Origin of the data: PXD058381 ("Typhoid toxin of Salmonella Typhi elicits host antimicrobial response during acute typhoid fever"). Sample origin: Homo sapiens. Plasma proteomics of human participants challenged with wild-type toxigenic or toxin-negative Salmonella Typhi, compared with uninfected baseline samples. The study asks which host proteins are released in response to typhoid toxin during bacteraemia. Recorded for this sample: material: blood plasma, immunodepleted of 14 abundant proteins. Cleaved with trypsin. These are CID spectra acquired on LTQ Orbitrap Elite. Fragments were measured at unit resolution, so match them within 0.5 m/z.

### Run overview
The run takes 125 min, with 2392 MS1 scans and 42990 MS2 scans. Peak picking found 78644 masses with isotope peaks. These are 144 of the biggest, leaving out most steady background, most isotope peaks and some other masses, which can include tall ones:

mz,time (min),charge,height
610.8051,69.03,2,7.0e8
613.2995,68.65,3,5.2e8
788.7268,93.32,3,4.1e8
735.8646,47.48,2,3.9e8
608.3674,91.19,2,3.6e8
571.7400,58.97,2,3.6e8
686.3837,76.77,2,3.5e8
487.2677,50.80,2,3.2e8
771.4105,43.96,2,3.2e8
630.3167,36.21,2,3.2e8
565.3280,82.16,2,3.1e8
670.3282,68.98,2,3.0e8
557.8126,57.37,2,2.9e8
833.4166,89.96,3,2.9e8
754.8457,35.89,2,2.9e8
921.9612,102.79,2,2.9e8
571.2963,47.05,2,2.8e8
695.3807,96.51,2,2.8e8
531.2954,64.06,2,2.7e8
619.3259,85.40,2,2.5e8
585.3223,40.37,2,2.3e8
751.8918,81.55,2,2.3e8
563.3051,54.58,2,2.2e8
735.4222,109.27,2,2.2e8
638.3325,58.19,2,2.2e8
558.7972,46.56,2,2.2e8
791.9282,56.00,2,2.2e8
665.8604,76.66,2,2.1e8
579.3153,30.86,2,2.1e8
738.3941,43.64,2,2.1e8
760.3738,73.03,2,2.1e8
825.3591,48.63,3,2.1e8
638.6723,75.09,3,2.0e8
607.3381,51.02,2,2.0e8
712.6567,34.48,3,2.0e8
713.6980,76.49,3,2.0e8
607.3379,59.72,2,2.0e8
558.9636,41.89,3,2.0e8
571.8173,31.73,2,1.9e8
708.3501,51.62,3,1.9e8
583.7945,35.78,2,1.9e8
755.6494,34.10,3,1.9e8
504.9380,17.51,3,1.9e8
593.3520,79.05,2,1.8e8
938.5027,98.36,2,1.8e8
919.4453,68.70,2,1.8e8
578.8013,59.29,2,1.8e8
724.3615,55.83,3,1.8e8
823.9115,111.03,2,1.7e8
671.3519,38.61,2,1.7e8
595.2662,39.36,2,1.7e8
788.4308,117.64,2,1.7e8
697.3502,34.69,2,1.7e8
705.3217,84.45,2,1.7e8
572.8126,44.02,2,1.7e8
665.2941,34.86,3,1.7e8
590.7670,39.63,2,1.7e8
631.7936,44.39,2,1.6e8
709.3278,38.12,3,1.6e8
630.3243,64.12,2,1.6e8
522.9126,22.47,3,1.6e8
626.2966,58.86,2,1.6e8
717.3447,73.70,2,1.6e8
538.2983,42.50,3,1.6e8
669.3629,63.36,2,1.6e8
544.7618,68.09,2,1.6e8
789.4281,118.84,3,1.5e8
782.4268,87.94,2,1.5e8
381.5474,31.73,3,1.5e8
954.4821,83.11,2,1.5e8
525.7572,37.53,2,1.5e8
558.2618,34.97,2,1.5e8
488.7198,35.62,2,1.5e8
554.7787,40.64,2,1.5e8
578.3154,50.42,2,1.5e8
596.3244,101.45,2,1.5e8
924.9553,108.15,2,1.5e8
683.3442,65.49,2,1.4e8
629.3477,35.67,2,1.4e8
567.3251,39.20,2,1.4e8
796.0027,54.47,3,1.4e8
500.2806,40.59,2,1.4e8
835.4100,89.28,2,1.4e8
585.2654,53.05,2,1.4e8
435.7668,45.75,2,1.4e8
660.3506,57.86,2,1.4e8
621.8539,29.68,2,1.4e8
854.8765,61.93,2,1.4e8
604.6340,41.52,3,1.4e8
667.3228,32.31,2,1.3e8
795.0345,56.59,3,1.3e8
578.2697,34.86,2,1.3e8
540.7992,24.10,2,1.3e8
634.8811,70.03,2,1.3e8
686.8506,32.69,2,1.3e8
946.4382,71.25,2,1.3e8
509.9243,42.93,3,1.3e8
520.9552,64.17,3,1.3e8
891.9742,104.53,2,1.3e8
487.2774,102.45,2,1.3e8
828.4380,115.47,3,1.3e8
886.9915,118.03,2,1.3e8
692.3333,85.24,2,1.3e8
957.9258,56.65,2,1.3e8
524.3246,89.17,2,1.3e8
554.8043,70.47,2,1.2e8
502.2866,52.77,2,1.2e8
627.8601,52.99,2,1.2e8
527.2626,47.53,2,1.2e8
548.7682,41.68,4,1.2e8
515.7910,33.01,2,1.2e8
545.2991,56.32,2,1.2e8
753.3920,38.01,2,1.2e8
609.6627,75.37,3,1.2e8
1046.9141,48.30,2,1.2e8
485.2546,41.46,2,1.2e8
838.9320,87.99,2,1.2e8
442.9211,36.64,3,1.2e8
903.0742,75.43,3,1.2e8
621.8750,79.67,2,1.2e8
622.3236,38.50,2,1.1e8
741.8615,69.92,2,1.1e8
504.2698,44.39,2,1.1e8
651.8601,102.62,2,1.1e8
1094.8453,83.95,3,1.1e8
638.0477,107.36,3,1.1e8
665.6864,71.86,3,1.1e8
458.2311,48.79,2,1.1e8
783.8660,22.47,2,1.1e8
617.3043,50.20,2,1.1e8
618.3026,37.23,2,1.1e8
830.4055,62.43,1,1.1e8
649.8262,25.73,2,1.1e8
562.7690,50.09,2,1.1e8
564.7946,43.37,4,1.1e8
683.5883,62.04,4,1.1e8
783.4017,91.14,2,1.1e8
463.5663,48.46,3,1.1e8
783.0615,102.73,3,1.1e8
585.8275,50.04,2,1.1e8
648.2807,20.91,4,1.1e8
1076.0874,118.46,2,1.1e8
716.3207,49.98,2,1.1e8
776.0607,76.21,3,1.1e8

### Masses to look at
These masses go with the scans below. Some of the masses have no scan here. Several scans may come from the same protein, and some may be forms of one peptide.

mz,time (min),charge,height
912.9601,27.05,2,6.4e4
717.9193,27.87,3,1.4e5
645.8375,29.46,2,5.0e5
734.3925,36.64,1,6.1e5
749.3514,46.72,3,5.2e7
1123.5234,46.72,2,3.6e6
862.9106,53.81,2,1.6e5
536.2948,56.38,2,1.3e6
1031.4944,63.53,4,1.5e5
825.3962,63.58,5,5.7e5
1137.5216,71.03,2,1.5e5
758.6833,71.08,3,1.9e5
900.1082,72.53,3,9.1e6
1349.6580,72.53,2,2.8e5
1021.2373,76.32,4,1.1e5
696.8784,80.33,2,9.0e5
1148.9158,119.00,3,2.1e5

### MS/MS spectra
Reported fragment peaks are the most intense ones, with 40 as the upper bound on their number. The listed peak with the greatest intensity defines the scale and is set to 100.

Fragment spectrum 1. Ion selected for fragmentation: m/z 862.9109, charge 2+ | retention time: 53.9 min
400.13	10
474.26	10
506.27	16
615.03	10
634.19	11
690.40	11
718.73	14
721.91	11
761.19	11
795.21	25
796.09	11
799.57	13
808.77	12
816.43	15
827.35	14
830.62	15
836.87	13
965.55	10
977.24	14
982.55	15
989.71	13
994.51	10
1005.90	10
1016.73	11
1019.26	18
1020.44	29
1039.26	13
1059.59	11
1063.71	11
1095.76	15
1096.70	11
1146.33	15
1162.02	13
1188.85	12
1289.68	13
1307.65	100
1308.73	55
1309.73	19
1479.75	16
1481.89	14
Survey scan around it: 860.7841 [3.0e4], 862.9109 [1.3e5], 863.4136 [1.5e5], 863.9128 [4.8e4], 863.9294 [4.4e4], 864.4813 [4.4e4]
Interpreted peaks: 400.13 -> b3-H2O | 718.73 -> y13 2+ | 830.62 -> b7 | 965.55 -> y9-NH3 | 982.55 -> y9 | 1095.76 -> y10 | 1096.70 -> y10 iso1 | 1289.68 -> y12-H2O | 1307.65 -> y12 | 1308.73 -> y12 iso1 | 1479.75 -> b13
Rank 1: [+27.9949]-C[+57.0215]TKPDLSNGYISDVK
Confidence: 35%
Runners-up: anything else, 65%
Protein: Coagulation factor XIII B chain (F13B, P05160), if the peptide is right

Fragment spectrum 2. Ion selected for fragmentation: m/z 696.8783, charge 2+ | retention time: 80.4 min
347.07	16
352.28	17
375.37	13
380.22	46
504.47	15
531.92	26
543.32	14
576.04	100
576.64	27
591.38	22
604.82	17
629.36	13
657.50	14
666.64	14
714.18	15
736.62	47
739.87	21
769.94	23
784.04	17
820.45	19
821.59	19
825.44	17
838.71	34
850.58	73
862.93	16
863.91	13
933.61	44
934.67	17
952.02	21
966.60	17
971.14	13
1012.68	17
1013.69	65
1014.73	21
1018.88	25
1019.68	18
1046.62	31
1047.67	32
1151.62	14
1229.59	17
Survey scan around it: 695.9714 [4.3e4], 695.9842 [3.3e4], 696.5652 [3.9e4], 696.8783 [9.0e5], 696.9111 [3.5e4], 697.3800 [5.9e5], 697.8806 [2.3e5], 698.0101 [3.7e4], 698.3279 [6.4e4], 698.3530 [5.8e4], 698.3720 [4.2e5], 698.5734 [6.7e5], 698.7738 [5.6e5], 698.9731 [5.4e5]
Interpreted peaks: 352.28 -> a3 | 380.22 -> b3 | 543.32 -> b4 | 576.04 -> y9 2+ | 629.36 -> a5 | 657.50 -> b5 | 736.62 -> y6 | 820.45 -> b6 | 850.58 -> y7 | 933.61 -> b7 | 934.67 -> b7 iso1 | 1013.69 -> y8 | 1014.73 -> y8 iso1 | 1046.62 -> b8
Rank 1: [+27.9949]-ITHYNYLILSK
Confidence: 85%
Runners-up: anything else, 15%
Protein: Complement C5 (C5, P01031)

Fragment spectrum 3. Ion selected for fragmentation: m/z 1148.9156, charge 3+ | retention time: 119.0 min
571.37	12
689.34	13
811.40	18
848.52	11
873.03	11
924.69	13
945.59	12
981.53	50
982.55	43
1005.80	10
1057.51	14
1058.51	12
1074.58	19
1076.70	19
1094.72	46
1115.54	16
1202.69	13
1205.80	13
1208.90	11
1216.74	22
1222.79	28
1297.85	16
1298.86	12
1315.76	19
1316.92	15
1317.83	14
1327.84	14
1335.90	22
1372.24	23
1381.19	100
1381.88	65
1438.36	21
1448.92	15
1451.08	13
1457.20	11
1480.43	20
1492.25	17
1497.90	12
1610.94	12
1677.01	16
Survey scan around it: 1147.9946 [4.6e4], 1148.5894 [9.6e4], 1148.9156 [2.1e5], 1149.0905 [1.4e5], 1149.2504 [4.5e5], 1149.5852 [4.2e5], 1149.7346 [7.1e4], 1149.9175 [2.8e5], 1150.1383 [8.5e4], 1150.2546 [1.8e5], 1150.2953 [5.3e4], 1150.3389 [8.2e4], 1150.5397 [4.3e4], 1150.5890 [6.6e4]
Interpreted peaks: 571.37 -> b5-NH3 | 689.34 -> y13 2+ | 1315.76 -> b12 | 1316.92 -> b12 iso1 | 1457.20 -> b27 2+ | 1492.25 -> b28 2+
Rank 1: QLQFALPDSLTTWEIQ[-17.0265]GVGISNTGIC[+57.0215]VADTVK
Confidence: 10%
Runners-up: Q[-17.0265]LQFALPDSLTTWEIQGVGISNTGIC[+57.0215]VADTVK, 10%; QLQFALPDSLTTWEIQGVGISN[-17.0265]TGIC[+57.0215]VADTVK, 5%; QLQ[-17.0265]FALPDSLTTWEIQGVGISNTGIC[+57.0215]VADTVK, 5%; anything else, 70%
The doubt is over which residue is modified.
Protein: Complement C5 (C5, P01031), if the peptide is right

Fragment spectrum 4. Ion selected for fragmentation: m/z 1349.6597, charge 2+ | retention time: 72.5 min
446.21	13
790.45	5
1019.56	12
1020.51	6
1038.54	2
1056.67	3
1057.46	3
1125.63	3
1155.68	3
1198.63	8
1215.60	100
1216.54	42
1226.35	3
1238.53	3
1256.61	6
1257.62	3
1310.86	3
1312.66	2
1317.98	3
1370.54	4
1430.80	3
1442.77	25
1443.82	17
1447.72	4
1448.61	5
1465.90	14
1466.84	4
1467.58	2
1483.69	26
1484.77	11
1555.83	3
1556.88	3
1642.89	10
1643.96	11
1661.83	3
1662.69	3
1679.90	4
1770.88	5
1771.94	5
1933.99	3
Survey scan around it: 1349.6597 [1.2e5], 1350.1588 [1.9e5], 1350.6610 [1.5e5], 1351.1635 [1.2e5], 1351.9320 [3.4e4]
Interpreted peaks: 446.21 -> y4 | 790.45 -> y7 | 1019.56 -> y9 | 1020.51 -> y9 iso1 | 1038.54 -> b9-H2O | 1056.67 -> b9 | 1125.63 -> b10-H2O | 1198.63 -> y11-NH3 | 1215.60 -> y11 | 1216.54 -> y11 iso1 | 1238.53 -> b11-H2O | 1256.61 -> b11 | 1257.62 -> b11 iso1 | 1310.86 -> y12-H2O | 1370.54 -> b12 | 1442.77 -> y13 | 1443.82 -> y13 iso1 | 1465.90 -> b13-H2O | 1483.69 -> b13 | 1484.77 -> b13 iso1 | 1555.83 -> y14 | 1556.88 -> y14 iso1 | 1642.89 -> y15 | 1643.96 -> y15 iso1 | 1661.83 -> b15-H2O | 1662.69 -> b15-H2O iso1 | 1679.90 -> b15 | 1770.88 -> y16 | 1771.94 -> y16 iso1 | 1933.99 -> y17
Rank 1: EKFSDASYQSINIPVTQNMVPSSR
Confidence: 90%
Runners-up: none
Protein: Complement C5 (C5, P01031)

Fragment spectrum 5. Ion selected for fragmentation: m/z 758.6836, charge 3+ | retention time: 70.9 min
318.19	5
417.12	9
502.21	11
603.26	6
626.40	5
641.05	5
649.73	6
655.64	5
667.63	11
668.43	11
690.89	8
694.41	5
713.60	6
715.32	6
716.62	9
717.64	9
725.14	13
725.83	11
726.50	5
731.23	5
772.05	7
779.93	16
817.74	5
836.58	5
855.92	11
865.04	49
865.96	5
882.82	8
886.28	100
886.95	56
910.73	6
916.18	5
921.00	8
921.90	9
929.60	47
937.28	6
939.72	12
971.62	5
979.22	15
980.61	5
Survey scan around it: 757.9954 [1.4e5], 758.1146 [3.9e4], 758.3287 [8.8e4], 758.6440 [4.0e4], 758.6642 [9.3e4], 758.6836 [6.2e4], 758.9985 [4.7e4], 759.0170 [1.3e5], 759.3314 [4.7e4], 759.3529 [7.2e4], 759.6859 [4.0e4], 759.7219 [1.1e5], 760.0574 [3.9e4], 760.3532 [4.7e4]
Interpreted peaks: 318.19 -> b3 | 417.12 -> b4 | 603.26 -> b6 | 779.93 -> y14 2+ | 836.58 -> y15 2+ | 855.92 -> y16-H2O 2+ | 865.04 -> y16 2+ | 921.90 -> b17 2+ | 929.60 -> y17 2+ | 979.22 -> y18 2+
Rank 1: [+27.9949]-MSAVEGIC[+57.0215]TSESPVIDHQGTK
Confidence: 30%
Runners-up: MS[+27.9949]AVEGIC[+57.0215]TSESPVIDHQGTK, 5%; anything else, 65%
The doubt is over which residue is modified.
Protein: Complement C5 (C5, P01031), if the peptide is right

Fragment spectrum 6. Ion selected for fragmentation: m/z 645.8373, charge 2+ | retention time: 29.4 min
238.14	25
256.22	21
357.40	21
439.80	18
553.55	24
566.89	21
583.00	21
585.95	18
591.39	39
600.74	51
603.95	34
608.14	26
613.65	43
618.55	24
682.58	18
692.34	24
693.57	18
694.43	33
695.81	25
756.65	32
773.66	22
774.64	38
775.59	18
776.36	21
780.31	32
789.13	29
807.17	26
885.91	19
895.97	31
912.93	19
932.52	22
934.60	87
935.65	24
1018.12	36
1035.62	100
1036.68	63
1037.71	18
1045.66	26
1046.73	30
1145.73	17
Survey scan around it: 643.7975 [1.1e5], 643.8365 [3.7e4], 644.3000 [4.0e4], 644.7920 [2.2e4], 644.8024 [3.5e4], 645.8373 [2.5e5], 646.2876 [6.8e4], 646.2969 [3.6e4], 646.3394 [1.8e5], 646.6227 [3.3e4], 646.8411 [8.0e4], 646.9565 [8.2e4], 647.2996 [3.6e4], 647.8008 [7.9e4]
Interpreted peaks: 238.14 -> b2-H2O | 256.22 -> b2 | 357.40 -> b3 | 618.55 -> b5 | 774.64 -> y7 | 775.59 -> y7 iso1 | 932.52 -> b8 | 934.60 -> y8 | 935.65 -> y8 iso1 | 1035.62 -> y9 | 1036.68 -> y9 iso1 | 1045.66 -> b9
Rank 1: [+27.9949]-KVTC[+57.0215]TNAELVK
Confidence: 45%
Runners-up: K[+27.9949]VTC[+57.0215]TNAELVK, 30%; anything else, 25%
The doubt is over which residue is modified.
Protein: Complement C5 (C5, P01031), if the peptide is right

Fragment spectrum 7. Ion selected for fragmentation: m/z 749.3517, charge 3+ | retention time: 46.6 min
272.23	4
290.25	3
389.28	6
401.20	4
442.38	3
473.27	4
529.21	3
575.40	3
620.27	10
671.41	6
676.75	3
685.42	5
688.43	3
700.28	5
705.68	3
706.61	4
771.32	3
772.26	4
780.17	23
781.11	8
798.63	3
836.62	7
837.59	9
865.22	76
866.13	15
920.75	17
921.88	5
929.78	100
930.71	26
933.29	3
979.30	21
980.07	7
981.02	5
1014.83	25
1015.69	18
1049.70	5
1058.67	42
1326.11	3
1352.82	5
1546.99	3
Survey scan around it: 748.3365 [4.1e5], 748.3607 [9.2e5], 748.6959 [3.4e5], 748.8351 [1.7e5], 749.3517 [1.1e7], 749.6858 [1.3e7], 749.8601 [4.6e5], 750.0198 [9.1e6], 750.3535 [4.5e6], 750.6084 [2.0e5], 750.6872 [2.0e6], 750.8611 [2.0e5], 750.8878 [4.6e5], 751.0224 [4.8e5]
Interpreted peaks: 272.23 -> b3-H2O | 290.25 -> b3 | 389.28 -> b4 | 575.40 -> b6 | 620.27 -> y17 3+ | 676.75 -> y19 3+ | 685.42 -> y6 | 688.43 -> b7 | 772.26 -> b15-H2O 2+ | 780.17 -> y14 2+ | 798.63 -> y7 | 836.62 -> y15 2+ | 865.22 -> y16 2+ | 920.75 -> y17-H2O 2+ or y17-NH3 2+ | 929.78 -> y17 2+ | 979.30 -> y18 2+ | 1014.83 -> y19 2+
Rank 1: MSAVEGIC[+57.0215]TSESPVIDHQGTK
Confidence: 90%
Runners-up: none
Protein: Complement C5 (C5, P01031)

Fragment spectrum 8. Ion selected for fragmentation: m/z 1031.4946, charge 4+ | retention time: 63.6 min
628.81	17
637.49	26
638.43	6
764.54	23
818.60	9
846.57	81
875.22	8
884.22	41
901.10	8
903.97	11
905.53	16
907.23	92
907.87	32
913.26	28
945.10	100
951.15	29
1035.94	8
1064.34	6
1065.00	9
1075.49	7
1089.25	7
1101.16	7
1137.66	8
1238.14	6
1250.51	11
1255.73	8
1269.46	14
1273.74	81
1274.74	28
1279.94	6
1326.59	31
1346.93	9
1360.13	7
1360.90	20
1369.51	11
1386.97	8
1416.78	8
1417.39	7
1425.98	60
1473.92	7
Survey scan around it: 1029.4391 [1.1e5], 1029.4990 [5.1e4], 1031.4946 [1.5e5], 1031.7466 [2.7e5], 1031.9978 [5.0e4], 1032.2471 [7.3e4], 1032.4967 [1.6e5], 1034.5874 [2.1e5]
Interpreted peaks: 637.49 -> y12 2+ | 764.54 -> b22 3+ | 818.60 -> y7 | 846.57 -> b24 3+ | 884.22 -> b25 3+ | 905.53 -> y8 | 913.26 -> b26 3+ | 951.15 -> b27 3+ | 1075.49 -> y10 | 1250.51 -> b36 3+ | 1255.73 -> y12-H2O | 1269.46 -> b24 2+ | 1273.74 -> y12 | 1274.74 -> y12 iso1 | 1326.59 -> b38 3+ | 1369.51 -> b26 2+ | 1386.97 -> y13 | 1416.78 -> b27-H2O 2+ | 1425.98 -> b27 2+
Rank 1: IVAC[+57.0215]ASYKPSREESSSGSSHAVMDISLPTGISANEEDLK
Confidence: 90%
Runners-up: none
Protein: Complement C5 (C5, P01031)

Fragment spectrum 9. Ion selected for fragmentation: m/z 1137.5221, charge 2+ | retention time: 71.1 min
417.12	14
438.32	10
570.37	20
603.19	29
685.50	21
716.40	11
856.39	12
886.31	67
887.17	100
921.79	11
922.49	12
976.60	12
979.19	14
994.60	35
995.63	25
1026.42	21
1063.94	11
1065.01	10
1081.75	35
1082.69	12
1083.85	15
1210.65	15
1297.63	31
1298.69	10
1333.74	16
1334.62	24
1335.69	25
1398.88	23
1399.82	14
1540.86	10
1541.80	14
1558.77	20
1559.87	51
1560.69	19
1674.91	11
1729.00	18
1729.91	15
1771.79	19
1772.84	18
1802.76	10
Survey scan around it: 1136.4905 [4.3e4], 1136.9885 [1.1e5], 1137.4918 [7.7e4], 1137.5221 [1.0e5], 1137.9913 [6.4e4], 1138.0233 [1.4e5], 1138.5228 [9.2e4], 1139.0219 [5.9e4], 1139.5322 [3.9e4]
Compared with scan 7, this peptide measures about 28.00 Da heavier. The peaks in common include scan 7's y6 and y18 2+. Shifted by that mass: that scan's b4 to 417.12, b6 to 603.19, b7 to 716.40.
Interpreted peaks: 417.12 -> b4 | 570.37 -> y5 | 603.19 -> b6 | 685.50 -> y6 | 716.40 -> b7 | 976.60 -> y9-H2O or b18-H2O 2+ | 979.19 -> y18 2+ | 994.60 -> y9 | 995.63 -> y9 iso1 | 1081.75 -> y10 | 1082.69 -> y10 iso1 | 1210.65 -> y11 | 1297.63 -> y12 | 1298.69 -> y12 iso1 | 1398.88 -> y13 | 1399.82 -> y13 iso1 | 1540.86 -> y14-H2O | 1541.80 -> y14-NH3 | 1558.77 -> y14 | 1729.00 -> y16 | 1729.91 -> y16 iso1
Rank 1: [+27.9949]-MSAVEGIC[+57.0215]TSESPVIDHQGTK
Confidence: 75%
Runners-up: MS[+27.9949]AVEGIC[+57.0215]TSESPVIDHQGTK, 10%; anything else, 15%
The doubt is over which residue is modified.
Protein: Complement C5 (C5, P01031)

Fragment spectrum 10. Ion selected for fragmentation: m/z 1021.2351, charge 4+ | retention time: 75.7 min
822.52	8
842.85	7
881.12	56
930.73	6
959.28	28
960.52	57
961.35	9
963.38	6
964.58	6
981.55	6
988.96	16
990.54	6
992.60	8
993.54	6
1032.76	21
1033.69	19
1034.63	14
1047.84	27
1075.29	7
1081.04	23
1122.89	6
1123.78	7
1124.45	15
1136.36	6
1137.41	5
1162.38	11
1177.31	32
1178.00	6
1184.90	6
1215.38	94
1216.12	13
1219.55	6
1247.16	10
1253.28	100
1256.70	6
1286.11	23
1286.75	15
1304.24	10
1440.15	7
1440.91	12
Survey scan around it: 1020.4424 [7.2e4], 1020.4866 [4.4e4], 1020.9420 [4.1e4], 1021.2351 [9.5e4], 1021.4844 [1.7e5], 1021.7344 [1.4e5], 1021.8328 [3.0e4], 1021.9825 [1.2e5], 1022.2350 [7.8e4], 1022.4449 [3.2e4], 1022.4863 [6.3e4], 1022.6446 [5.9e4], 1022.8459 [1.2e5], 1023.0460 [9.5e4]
Interpreted peaks: 881.12 -> y15 2+ | 959.28 -> y17 2+ | 960.52 -> y25 3+ | 1047.84 -> y27 3+ | 1177.31 -> y30 3+ | 1215.38 -> y31 3+
Rank 1: NLVINC[+57.0215]EVFDPQEHENINGVPPHLGHPFHWGGHER
Confidence: 90%
Runners-up: none
Protein: Histidine-rich glycoprotein (HRG, P04196)

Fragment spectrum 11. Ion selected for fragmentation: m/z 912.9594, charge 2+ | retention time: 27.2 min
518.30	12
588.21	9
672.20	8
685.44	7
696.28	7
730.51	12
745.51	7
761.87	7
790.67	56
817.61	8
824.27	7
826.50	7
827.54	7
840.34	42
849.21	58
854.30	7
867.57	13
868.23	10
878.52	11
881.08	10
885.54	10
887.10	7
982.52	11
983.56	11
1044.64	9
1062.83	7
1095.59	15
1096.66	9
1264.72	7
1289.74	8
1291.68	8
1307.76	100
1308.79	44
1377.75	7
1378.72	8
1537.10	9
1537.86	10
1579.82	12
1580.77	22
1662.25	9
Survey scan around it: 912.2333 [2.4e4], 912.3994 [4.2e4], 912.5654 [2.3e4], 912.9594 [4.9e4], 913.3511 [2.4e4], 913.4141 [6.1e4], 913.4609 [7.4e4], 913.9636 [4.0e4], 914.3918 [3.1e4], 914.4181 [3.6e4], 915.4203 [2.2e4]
Interpreted peaks: 518.30 -> b4 | 730.51 -> b6 | 790.67 -> b14 2+ | 826.50 -> b7-NH3 | 840.34 -> b15 2+ or y15-H2O 2+ | 849.21 -> y15 2+ | 878.52 -> y8-NH3 | 982.52 -> y9 | 1044.64 -> b9 | 1095.59 -> y10 | 1096.66 -> y10 iso1 | 1264.72 -> b11 | 1289.74 -> y12-H2O | 1307.76 -> y12 | 1308.79 -> y12 iso1 | 1377.75 -> b12 | 1537.10 -> y14 | 1579.82 -> b14
Rank 1: KC[+57.0215]TKPDLSNGYISDVK
Confidence: 99%
Runners-up: none
Protein: Coagulation factor XIII B chain (F13B, P05160)

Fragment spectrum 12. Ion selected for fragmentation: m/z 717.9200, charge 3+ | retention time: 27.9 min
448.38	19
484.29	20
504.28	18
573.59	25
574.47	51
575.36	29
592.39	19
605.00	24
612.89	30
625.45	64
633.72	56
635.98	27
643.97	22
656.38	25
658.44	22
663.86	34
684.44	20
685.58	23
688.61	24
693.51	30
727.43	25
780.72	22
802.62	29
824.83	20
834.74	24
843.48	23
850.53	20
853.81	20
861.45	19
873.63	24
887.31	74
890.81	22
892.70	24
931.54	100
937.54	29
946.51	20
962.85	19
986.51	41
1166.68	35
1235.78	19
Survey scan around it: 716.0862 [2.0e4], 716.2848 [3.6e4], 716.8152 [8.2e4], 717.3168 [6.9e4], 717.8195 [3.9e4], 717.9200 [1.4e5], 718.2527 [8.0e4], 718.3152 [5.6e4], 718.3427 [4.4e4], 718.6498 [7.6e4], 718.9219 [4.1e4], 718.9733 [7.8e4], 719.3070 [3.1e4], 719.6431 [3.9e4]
Interpreted peaks: 484.29 -> b3 | 592.39 -> y4 | 633.72 -> y10 2+ | 656.38 -> b5 | 693.51 -> y5 | 727.43 -> b6 | 887.31 -> b7 | 937.54 -> y7 | 986.51 -> b8 | 1166.68 -> y9
Rank 1: C[+57.0215]C[+57.0215]YDGAC[+57.0215]VNN[+0.9840]DETC[+57.0215]EQR
Confidence: 50%
Runners-up: C[+57.0215]C[+57.0215]YDGAC[+57.0215]VN[+0.9840]NDETC[+57.0215]EQR, 50%
The doubt is over which residue is modified.
Protein: Complement C5 (C5, P01031)

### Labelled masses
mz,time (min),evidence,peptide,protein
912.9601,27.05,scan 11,KC[+57.0215]TKPDLSNGYISDVK,F13B
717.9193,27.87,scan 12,C[+57.0215]C[+57.0215]YDGAC[+57.0215]VNN[+0.9840]DETC[+57.0215]EQR (site uncertain),C5
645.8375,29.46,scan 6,[+27.9949]-KVTC[+57.0215]TNAELVK (only a guess),"C5, if the peptide is right"
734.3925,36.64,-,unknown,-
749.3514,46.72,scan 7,MSAVEGIC[+57.0215]TSESPVIDHQGTK,C5
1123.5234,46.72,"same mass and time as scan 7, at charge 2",MSAVEGIC[+57.0215]TSESPVIDHQGTK,C5
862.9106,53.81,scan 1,[+27.9949]-C[+57.0215]TKPDLSNGYISDVK (only a guess),"F13B, if the peptide is right"
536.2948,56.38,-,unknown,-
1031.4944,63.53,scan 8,IVAC[+57.0215]ASYKPSREESSSGSSHAVMDISLPTGISANEEDLK,C5
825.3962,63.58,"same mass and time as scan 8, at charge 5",IVAC[+57.0215]ASYKPSREESSSGSSHAVMDISLPTGISANEEDLK,C5
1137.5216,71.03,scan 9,[+27.9949]-MSAVEGIC[+57.0215]TSESPVIDHQGTK (site uncertain),C5
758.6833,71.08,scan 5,[+27.9949]-MSAVEGIC[+57.0215]TSESPVIDHQGTK (only a guess),"C5, if the peptide is right"
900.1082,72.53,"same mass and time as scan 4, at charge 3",EKFSDASYQSINIPVTQNMVPSSR,C5
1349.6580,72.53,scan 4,EKFSDASYQSINIPVTQNMVPSSR,C5
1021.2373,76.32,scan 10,NLVINC[+57.0215]EVFDPQEHENINGVPPHLGHPFHWGGHER,HRG
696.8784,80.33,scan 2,[+27.9949]-ITHYNYLILSK,C5
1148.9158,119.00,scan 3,QLQFALPDSLTTWEIQ[-17.0265]GVGISNTGIC[+57.0215]VADTVK (only a guess),"C5, if the peptide is right"

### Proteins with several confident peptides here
- Scans 2, 4, 7, 8, 9 and 12: 5 peptides of Complement C5 (C5, P01031). These scans cover residues 496-506, 516-539, 698-714, 859-879 and 1402-1440 of its 1676 residues. Scans 3, 5 and 6 may belong here too.